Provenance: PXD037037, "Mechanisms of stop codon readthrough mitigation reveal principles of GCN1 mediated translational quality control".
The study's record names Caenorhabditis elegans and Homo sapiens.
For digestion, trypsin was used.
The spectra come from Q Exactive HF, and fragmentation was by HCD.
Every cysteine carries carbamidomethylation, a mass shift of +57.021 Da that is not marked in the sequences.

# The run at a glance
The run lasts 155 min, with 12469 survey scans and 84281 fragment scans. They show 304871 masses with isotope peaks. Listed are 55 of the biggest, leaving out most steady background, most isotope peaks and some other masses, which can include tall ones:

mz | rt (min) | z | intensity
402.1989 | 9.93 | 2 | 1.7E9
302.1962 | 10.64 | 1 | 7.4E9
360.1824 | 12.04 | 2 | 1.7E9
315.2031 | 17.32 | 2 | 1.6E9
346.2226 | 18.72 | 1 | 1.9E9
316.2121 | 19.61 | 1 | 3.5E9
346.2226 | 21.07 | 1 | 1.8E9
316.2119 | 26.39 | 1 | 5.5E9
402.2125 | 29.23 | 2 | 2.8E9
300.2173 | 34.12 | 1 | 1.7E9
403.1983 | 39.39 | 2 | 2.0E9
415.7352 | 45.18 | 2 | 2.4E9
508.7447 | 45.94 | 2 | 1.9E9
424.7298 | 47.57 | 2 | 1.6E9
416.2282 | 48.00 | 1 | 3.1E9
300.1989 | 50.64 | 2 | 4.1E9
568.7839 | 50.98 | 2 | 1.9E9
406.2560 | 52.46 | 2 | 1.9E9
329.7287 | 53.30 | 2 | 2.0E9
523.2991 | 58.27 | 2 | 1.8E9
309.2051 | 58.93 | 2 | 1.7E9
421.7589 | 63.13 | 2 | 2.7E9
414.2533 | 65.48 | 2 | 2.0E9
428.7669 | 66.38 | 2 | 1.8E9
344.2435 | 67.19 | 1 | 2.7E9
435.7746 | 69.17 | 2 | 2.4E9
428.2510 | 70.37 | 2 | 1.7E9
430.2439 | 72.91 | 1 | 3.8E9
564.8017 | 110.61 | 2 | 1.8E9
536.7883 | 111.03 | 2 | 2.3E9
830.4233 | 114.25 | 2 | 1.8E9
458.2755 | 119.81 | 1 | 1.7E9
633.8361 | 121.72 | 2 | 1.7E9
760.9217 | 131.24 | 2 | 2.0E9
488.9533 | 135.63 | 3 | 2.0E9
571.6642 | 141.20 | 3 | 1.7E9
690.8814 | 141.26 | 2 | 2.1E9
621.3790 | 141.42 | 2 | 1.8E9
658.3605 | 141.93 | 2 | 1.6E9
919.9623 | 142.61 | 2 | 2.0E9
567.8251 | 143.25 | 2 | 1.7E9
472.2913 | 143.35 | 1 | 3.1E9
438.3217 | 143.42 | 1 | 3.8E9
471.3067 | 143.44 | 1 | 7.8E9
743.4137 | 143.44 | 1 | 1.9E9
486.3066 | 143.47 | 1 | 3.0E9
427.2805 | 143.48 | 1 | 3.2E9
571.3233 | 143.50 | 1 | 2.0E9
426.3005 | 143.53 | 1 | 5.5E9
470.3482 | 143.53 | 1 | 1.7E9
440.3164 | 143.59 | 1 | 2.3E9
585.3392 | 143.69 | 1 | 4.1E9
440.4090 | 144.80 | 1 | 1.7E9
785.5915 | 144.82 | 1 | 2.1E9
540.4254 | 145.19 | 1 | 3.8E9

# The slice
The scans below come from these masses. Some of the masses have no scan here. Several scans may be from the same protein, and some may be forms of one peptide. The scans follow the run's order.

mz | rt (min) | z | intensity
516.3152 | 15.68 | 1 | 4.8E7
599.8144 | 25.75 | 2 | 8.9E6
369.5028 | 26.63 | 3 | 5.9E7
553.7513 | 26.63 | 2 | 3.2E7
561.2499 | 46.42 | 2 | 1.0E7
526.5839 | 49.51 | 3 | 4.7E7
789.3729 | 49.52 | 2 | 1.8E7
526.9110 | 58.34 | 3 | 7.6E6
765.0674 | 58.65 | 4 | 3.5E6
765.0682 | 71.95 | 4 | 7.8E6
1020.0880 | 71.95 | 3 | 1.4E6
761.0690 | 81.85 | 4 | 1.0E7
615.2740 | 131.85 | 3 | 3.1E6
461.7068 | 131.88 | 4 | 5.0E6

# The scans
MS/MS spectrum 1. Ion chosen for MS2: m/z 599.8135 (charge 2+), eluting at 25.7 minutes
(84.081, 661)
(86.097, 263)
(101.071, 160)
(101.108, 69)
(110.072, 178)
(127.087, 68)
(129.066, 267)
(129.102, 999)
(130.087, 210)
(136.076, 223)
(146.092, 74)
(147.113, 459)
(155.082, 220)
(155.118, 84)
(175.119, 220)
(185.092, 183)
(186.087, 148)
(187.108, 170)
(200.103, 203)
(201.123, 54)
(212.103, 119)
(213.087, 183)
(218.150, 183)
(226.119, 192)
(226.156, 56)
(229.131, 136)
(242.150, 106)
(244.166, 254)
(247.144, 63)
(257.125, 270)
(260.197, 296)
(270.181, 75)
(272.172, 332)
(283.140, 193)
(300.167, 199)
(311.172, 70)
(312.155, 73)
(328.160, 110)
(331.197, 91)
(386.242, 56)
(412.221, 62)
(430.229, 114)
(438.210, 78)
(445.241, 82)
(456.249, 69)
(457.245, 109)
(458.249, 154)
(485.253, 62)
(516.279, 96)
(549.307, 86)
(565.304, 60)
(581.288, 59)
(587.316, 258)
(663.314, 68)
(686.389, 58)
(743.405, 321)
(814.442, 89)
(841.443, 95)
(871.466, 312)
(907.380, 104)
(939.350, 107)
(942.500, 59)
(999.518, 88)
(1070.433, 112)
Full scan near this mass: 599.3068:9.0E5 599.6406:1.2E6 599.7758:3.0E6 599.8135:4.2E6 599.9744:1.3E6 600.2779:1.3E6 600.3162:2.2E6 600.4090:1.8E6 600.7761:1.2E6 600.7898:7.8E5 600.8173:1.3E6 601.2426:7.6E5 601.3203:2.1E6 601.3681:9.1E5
Labelled peaks:
147.113	y1 +K
244.166	y2 +P
331.197	y3 +S
445.241	y4 +N
516.279	y5 +A
587.316	y6 +A
686.389	y7 +V
743.405	y8 +G
814.442	y9 +A
871.466	y10 +G
942.500	y11 +A
999.518	y12 +G
129.066	b2 +GA
200.103	b3 +A
257.125	b4 +G
328.160	b5 +A
129.102	y1-H2O
130.087	y1-NH3
226.156	y2-H2O
438.210	b7-H2O
101.071	a2
229.131	a4
300.167	a5
186.087	internal GAG
242.150	internal VAA
84.081	imm(K-NH3)
101.108	imm(K)
Call: GAAGAGAGVAANSPK
Certainty: high, 99%
Alternative assignments: none close

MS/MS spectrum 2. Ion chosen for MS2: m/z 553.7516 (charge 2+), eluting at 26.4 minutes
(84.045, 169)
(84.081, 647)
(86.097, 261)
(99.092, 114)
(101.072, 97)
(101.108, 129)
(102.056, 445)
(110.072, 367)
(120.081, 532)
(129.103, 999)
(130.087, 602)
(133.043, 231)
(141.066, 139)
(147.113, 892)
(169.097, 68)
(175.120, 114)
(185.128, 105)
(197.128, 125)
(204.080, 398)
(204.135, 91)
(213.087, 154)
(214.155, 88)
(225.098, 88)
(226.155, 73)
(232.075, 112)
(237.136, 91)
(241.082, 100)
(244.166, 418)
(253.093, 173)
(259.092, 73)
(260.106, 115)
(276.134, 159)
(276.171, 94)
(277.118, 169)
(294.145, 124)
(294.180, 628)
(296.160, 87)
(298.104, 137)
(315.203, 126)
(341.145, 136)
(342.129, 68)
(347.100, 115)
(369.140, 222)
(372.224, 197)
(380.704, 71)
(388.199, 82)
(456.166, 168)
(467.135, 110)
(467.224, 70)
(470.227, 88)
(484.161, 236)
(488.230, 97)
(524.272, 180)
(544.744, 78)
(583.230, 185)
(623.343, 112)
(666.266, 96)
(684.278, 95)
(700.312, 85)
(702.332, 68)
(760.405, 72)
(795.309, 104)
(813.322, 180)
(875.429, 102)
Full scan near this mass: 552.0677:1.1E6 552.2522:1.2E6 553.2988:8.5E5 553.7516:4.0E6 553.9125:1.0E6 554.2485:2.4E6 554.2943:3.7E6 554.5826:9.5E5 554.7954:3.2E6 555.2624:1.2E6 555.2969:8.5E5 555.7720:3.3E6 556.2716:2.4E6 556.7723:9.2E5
Labelled peaks:
147.113	y1 +K
294.180	y2 +F
524.272	y4 +TE
623.343	y5 +V
760.405	y6 +H
380.704	y6^2
875.429	y7 +D
232.075	b2 +CA
347.100	b3 +D
484.161	b4 +H
583.230	b5 +V
684.278	b6 +T
813.322	b7 +E
129.103	y1-H2O
130.087	y1-NH3
276.171	y2-H2O
666.266	b6-H2O
795.309	b7-H2O
133.043	a1
204.080	a2
456.166	a4
544.744	precursor-H2O^2
225.098	internal DH-CO
237.136	internal HV
253.093	internal DH
277.118	internal EF
467.224	internal HVTE
84.045	imm(E-H2O)
84.081	imm(K-NH3)
101.108	imm(K)
102.056	imm(E)
110.072	imm(H)
120.081	imm(F)
Call: CADHVTEFK
Certainty: high, 99%
Alternative assignments: none close

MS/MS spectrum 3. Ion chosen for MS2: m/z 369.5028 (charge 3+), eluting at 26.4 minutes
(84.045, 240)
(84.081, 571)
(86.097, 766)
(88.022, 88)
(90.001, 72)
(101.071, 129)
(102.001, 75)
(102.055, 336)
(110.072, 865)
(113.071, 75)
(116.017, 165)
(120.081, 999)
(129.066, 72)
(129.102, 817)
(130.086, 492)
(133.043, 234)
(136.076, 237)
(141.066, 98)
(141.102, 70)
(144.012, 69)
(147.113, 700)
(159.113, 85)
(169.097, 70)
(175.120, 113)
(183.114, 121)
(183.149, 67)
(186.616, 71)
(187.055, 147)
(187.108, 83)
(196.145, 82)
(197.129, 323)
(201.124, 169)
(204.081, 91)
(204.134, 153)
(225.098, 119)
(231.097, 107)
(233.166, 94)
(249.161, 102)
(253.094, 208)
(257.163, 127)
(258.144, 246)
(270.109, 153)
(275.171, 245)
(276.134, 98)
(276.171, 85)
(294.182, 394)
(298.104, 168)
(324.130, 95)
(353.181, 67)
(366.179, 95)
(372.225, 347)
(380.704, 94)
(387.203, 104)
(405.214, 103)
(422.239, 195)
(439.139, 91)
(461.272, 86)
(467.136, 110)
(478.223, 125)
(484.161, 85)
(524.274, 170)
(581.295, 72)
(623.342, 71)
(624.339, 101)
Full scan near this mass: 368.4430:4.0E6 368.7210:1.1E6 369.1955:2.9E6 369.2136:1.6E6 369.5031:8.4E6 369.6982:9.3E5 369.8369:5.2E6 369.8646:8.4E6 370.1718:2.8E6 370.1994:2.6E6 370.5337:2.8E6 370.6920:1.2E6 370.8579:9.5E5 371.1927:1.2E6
Same neutral mass as scan 2, at another charge and at about the same time. The peaks in common include scan 2's b4, y1, y2, y4, y5 and y6^2.
Labelled peaks:
147.113	y1 +K
294.182	y2 +F
524.274	y4 +TE
623.342	y5 +V
380.704	y6^2 +H
484.161	b4
129.102	y1-H2O
130.086	y1-NH3
276.171	y2-H2O
405.214	y3-H2O
133.043	a1
204.081	a2
324.130	internal ADH
84.045	imm(E-H2O)
84.081	imm(K-NH3)
102.055	imm(E)
110.072	imm(H)
120.081	imm(F)
Call: CADHVTEFK
Certainty: high, 99%
Alternative assignments: none close

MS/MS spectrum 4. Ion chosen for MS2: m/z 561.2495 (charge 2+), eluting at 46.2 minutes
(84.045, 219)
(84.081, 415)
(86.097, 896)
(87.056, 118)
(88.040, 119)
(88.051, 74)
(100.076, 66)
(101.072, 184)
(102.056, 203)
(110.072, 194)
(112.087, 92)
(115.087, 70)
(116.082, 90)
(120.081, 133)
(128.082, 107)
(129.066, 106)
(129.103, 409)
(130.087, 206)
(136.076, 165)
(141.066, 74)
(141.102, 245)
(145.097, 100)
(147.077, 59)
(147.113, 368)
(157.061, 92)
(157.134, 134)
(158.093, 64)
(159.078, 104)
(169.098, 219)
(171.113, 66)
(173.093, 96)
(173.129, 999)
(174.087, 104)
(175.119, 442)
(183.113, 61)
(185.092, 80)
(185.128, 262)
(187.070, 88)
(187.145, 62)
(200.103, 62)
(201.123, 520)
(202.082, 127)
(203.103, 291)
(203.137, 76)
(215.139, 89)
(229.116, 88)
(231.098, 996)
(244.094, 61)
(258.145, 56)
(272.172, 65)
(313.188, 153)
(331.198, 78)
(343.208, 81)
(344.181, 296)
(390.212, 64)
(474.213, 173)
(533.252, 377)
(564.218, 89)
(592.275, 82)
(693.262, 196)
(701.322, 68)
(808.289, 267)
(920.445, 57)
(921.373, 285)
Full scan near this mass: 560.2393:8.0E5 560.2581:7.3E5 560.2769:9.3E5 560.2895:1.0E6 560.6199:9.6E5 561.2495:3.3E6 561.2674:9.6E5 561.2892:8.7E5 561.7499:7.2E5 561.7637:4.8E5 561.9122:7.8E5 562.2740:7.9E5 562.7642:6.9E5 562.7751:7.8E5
Labelled peaks:
175.119	y1 +R
564.218	y4 +CND
693.262	y5 +E
808.289	y6 +D
921.373	y7 +L
201.123	b2 +SI
158.093	y1-NH3
183.113	b2-H2O
173.129	a2
84.045	imm(E-H2O)
86.097	imm(L/I)
87.056	imm(N)
88.040	imm(D)
102.056	imm(E)
112.087	imm(R-NH3)
Call: SILDECNDR
Certainty: high, 99%
Alternative assignments: none close

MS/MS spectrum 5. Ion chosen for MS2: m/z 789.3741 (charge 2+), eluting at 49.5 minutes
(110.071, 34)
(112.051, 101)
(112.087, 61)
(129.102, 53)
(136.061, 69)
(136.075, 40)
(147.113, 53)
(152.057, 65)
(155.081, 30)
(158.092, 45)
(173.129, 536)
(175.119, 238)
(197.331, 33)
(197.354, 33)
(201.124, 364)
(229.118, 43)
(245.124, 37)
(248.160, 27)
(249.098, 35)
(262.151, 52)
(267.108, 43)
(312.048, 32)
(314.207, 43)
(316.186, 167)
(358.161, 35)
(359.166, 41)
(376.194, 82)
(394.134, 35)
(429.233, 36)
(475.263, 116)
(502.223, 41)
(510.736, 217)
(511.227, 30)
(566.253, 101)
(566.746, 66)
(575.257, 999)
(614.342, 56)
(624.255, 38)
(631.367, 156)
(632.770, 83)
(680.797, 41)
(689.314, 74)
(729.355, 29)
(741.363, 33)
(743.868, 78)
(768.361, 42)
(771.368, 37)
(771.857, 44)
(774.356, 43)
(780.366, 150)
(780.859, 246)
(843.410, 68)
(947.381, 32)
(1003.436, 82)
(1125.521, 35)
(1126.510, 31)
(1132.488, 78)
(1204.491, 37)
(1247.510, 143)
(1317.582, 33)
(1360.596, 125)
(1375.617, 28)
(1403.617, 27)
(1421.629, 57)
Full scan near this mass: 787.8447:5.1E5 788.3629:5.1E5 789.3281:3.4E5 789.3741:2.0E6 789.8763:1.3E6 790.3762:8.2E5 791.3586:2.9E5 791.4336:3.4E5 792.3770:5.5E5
Labelled peaks:
175.119	y1 +R
262.151	y2 +S
376.194	y3 +N
475.263	y4 +V
631.367	y5 +R
510.736	y8^2 +CND
575.257	y9^2 +E
632.770	y10^2 +D
689.314	y11^2 +L
201.124	b2 +SI
314.207	b3 +L
429.233	b4 +D
947.381	b8
1403.617	b12
158.092	y1-NH3
245.124	y2-NH3
359.166	y3-NH3
614.342	y5-NH3
843.410	y7-NH3
1003.436	y8-NH3
502.223	y8-NH3^2
1132.488	y9-NH3
566.253	y9-H2O^2
566.746	y9-NH3^2
1247.510	y10-NH3
624.255	y10-NH3^2
1360.596	y11-NH3
680.797	y11-NH3^2
173.129	a2
780.366	precursor-H2O^2
780.859	precursor-NH3^2
229.118	internal LD
358.161	internal LDE
112.087	imm(R-NH3)
Call: SILDECNDRVNSR
Certainty: high, 99%
Alternative assignments: none close

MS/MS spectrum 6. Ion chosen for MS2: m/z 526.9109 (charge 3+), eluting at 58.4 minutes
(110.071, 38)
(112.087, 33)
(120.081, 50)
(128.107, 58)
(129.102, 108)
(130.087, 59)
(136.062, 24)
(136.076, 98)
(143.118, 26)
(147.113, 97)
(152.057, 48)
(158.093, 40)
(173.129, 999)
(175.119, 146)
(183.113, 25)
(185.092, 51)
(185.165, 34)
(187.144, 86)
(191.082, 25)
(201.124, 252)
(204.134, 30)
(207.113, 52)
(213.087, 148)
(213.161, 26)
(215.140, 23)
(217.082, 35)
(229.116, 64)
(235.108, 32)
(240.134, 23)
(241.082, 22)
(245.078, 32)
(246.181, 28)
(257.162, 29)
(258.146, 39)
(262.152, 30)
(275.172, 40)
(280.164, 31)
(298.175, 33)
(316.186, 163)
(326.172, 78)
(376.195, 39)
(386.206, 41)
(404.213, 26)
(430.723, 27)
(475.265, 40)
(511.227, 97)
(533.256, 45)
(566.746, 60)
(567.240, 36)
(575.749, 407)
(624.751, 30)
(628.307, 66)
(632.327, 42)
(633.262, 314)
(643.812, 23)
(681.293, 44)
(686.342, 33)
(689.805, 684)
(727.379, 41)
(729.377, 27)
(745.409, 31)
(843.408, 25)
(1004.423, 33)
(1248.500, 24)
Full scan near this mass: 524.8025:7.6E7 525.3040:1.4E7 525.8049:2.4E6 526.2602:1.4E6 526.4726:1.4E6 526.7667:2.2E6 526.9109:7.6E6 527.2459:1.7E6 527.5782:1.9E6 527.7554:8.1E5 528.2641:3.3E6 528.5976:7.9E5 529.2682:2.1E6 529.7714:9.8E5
Against scan 5, this peptide measures about 0.98 Da heavier. Recurring here: scan 5's b2, y1, y2, y3 and y4. Shifted by that mass, divided by the ion's charge: scan 5's y8^2 to 511.227, y9^2 to 575.749, y10^2 to 633.262, y11^2 to 689.805.
Labelled peaks:
175.119	y1 +R
262.152	y2 +S
376.195	y3 +N
475.265	y4 +V
316.186	y5^2 +R
511.227	y8^2 +CN(+0.98)D
575.749	y9^2 +E
633.262	y10^2 +D
689.805	y11^2 +L
201.124	b2 +SI
158.093	y1-NH3
843.408	y7-H2O
1004.423	y8-NH3
566.746	y9-H2O^2
567.240	y9-NH3^2
1248.500	y10-NH3
624.751	y10-NH3^2
681.293	y11-NH3^2
183.113	b2-H2O
173.129	a2
217.082	internal DE-CO
229.116	internal LD
245.078	internal DE
112.087	imm(R-NH3)
Call: SILDECN(+0.98)DRVNSR
Certainty: fairly high, 95%
Alternative assignments: none close

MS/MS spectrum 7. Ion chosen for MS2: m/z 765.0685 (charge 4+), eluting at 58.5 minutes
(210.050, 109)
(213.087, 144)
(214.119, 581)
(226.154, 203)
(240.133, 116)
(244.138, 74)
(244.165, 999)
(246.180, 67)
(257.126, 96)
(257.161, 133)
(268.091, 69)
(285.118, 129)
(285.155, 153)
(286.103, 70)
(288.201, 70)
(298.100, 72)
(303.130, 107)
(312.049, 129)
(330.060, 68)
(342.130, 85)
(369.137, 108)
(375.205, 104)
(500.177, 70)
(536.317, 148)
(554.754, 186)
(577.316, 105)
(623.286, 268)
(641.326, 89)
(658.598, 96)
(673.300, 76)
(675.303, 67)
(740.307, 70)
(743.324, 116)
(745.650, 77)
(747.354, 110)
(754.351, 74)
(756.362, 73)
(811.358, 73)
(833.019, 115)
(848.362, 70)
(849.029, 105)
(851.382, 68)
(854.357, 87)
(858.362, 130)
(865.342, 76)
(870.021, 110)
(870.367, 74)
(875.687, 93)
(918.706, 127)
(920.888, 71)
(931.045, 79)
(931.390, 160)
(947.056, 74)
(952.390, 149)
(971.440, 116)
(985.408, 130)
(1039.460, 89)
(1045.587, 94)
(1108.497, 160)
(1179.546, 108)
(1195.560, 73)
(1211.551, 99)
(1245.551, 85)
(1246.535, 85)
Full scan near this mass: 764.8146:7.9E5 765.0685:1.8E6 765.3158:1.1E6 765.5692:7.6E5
Labelled peaks:
244.165	y2 +PK
375.205	y3 +M
743.324	y6 +HCA
858.362	y7 +D
971.440	y8 +L
1108.497	y9 +H
554.754	y9^2
1245.551	y10 +H
623.286	y10^2
754.351	y12^2 +YV
920.888	y15^2 +M(+15.99)AD
985.408	y16^2 +E
745.650	y18^3 +HQ
875.687	y21^3 +ETC
918.706	y22^3 +E
952.390	y23^3 +T
303.130	b3 +SNT
226.154	y2-H2O
285.118	b3-H2O
286.103	b3-NH3
Call: SNTEETCHQEM(+15.99)ADYVHHLDHCAMPK at M+1
Certainty: high, 98%
Alternative assignments: none close

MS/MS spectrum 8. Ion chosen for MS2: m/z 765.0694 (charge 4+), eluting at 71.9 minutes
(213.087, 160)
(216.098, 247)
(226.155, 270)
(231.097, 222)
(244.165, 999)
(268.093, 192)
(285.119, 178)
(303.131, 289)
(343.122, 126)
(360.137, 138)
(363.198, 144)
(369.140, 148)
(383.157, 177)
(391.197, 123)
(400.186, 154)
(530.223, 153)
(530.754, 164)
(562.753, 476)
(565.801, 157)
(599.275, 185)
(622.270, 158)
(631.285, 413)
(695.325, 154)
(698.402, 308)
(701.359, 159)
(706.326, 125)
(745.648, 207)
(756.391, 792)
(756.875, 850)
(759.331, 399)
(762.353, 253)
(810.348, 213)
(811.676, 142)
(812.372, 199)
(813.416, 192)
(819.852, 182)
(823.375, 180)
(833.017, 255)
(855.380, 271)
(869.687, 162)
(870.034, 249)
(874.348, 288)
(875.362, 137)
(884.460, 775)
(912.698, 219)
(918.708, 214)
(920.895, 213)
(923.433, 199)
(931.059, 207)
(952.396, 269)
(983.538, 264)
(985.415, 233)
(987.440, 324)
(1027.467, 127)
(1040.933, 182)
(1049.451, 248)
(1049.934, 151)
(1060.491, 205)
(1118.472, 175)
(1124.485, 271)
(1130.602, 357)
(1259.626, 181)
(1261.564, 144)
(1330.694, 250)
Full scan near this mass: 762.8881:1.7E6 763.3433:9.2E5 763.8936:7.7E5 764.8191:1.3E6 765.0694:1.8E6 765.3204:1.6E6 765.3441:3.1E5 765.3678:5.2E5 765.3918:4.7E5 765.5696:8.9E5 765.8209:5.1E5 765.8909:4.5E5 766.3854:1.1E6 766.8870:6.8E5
Labelled peaks:
244.165	y2 +PK
391.197	y3 +M(+15.99)
622.270	y5 +CA
759.331	y6 +H
874.348	y7 +D
987.440	y8 +L
1124.485	y9 +H
562.753	y9^2
1261.564	y10 +H
631.285	y10^2
762.353	y12^2 +YV
819.852	y13^2 +D
855.380	y14^2 +A
920.895	y15^2 +M
985.415	y16^2 +E
1049.451	y17^2 +Q
745.648	y18^3 +H
918.708	y22^3
952.396	y23^3 +T
303.131	b3 +SNT
226.155	y2-H2O
695.325	y6-CH4SO
530.754	y9-CH4SO^2
823.375	y14-CH4SO^2
1040.933	y17-NH3^2
285.119	b3-H2O
Call: SNTEETCHQEMADYVHHLDHCAM(+15.99)PK at M+1
Certainty: high, 98%
Alternative assignments: none close

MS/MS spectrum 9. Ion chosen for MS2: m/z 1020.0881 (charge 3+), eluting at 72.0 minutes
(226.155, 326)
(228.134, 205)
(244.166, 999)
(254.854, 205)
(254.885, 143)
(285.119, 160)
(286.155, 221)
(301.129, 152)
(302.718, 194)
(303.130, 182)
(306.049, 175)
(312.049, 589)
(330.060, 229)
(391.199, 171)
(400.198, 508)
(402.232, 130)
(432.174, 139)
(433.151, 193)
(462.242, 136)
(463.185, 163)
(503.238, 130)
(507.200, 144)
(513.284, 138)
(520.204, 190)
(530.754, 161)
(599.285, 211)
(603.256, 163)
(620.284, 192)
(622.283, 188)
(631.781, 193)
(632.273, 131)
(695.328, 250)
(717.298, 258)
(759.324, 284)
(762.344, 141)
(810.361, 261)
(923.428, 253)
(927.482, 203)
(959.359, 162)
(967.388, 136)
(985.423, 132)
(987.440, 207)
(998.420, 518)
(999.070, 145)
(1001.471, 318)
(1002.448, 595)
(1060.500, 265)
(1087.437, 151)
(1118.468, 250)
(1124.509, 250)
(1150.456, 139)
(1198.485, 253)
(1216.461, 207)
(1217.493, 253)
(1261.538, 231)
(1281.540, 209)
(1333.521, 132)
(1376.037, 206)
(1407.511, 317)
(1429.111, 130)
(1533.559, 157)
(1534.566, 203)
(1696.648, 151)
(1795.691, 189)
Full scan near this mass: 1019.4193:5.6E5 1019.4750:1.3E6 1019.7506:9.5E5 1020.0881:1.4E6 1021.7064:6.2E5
Labelled peaks:
244.166	y2 +PK
391.199	y3 +M(+15.99)
462.242	y4 +A
759.324	y6 +HC
987.440	y8 +LD
1124.509	y9 +H
1261.538	y10 +H
762.344	y12^2 +YV
985.423	y16^2
303.130	b3 +SNT
432.174	b4 +E
959.359	b8
1216.461	b10 +QE
1533.559	b13 +MAD
1696.648	b14 +Y
1795.691	b15 +V
1333.521	b22^2
226.155	y2-H2O
695.328	y6-CH4SO
810.361	y7-CH4SO
1060.500	y9-CH4SO
622.283	y10-H2O^2
285.119	b3-H2O
400.198	internal YVH
503.238	internal HHLD
1534.566	b13+i
Call: SNTEETCHQEMADYVHHLDHCAM(+15.99)PK at M+2
Certainty: high, 98%
Alternative assignments: none close

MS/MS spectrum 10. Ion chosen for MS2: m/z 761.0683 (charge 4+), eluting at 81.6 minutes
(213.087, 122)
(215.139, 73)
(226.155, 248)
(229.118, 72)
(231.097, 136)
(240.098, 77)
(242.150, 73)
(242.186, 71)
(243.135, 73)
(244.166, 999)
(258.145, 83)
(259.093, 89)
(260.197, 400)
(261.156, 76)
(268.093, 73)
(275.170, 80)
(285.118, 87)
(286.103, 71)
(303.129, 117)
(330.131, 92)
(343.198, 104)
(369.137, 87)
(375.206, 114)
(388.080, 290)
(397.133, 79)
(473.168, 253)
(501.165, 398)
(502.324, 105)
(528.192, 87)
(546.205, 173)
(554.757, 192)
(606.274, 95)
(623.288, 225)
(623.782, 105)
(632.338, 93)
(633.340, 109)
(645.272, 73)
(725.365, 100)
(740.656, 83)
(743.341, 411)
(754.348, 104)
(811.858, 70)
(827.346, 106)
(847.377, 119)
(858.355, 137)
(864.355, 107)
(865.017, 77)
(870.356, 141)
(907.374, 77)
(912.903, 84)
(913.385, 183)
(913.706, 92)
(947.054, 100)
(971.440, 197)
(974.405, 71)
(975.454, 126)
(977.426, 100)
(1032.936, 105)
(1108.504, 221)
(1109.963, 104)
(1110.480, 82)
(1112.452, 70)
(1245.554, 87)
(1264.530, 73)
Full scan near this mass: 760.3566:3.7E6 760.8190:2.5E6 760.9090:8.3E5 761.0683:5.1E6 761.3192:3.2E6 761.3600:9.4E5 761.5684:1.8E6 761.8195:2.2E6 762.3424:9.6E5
Labelled peaks:
244.166	y2 +PK
375.206	y3 +M
606.274	y5 +CA
743.341	y6 +H
858.355	y7 +D
971.440	y8 +L
1108.504	y9 +H
554.757	y9^2
1245.554	y10 +H
623.288	y10^2
754.348	y12^2 +YV
811.858	y13^2 +D
847.377	y14^2 +A
912.903	y15^2 +M
977.426	y16^2 +E
1109.963	y18^2 +HQ
827.346	y20^3 +TC
870.356	y21^3 +E
913.385	y22^3 +E
947.054	y23^3 +T
303.129	b3 +SNT
226.155	y2-H2O
1032.936	y17-NH3^2
285.118	b3-H2O
286.103	b3-NH3
213.087	internal TE-H2O
229.118	internal LD
231.097	internal TE
259.093	internal EE
Call: SNTEETCHQEMADYVHHLDHCAMPK at M+1
Certainty: high, 98%
Alternative assignments: none close

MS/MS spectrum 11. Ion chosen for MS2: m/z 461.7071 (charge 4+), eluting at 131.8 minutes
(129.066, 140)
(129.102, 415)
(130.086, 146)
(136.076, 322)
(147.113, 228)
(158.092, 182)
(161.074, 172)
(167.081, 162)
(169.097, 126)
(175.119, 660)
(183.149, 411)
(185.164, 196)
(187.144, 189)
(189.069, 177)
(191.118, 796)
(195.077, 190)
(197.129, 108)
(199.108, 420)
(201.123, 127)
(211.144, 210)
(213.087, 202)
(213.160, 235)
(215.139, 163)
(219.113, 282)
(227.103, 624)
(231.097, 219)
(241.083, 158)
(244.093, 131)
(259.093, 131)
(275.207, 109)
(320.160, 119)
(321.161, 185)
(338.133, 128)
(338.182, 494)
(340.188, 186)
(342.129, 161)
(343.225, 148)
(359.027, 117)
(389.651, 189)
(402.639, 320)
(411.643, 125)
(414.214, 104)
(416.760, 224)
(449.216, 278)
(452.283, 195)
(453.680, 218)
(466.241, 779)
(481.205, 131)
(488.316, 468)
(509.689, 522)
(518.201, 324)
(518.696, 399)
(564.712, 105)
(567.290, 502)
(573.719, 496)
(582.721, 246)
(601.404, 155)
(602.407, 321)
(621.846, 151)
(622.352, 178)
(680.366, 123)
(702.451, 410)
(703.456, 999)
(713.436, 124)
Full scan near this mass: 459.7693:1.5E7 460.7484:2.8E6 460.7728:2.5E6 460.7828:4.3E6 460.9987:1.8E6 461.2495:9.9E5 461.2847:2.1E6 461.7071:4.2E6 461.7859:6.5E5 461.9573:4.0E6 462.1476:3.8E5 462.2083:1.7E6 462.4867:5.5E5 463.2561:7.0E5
Labelled peaks:
175.119	y1 +R
338.182	y2 +Y
466.241	y3 +Q
567.290	y4 +T
680.366	y5 +L
481.205	y7^2 +D(+37.95)Q
259.093	b2 +EE
158.092	y1-NH3
449.216	y3-NH3
241.083	b2-H2O
338.133	b3-H2O
231.097	a2
340.188	internal EPL
136.076	imm(Y)
Call: EEPLEADVDQLTQYR + a calcium ion in place of two protons (+37.947 Da) (site open)
Certainty: fairly high, 90%
Alternative assignments: none close

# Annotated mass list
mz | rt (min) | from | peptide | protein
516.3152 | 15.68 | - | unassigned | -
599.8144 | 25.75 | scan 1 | GAAGAGAGVAANSPK | Uncharacterized protein (O76717)
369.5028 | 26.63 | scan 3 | CADHVTEFK | Cytochrome b-c1 complex subunit 6 (O45864)
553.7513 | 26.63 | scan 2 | CADHVTEFK | Cytochrome b-c1 complex subunit 6 (O45864)
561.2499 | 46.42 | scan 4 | SILDECNDR | Cytochrome b-c1 complex subunit 6 (O45864)
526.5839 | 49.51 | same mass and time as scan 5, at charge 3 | SILDECNDRVNSR | Cytochrome b-c1 complex subunit 6 (O45864)
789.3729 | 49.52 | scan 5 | SILDECNDRVNSR | Cytochrome b-c1 complex subunit 6 (O45864)
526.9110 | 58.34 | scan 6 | SILDECN(+0.98)DRVNSR | Cytochrome b-c1 complex subunit 6 (O45864)
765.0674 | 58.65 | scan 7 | SNTEETCHQEM(+15.99)ADYVHHLDHCAMPK at M+1 | Cytochrome b-c1 complex subunit 6 (O45864)
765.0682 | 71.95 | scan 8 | SNTEETCHQEMADYVHHLDHCAM(+15.99)PK at M+1 | Cytochrome b-c1 complex subunit 6 (O45864)
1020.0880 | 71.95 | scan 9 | SNTEETCHQEMADYVHHLDHCAM(+15.99)PK at M+2 | Cytochrome b-c1 complex subunit 6 (O45864)
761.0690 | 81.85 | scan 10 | SNTEETCHQEMADYVHHLDHCAMPK at M+1 | Cytochrome b-c1 complex subunit 6 (O45864)
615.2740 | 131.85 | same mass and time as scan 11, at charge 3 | EEPLEADVDQLTQYR and a calcium ion in place of two protons (+37.947 Da), position not fixed by the fragments | Cytochrome b-c1 complex subunit 6 (O45864)
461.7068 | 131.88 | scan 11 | EEPLEADVDQLTQYR, carrying a calcium ion in place of two protons (+37.947 Da) at an undetermined site | Cytochrome b-c1 complex subunit 6 (O45864)

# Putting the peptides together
- Scans 2, 3, 4, 5, 6, 7, 8, 9, 10 and 11: 5 peptides of Cytochrome b-c1 complex subunit 6 (CELE_T27E9.2, O45864). These scans cover residues 6-20 and 23-69 of its 75 residues.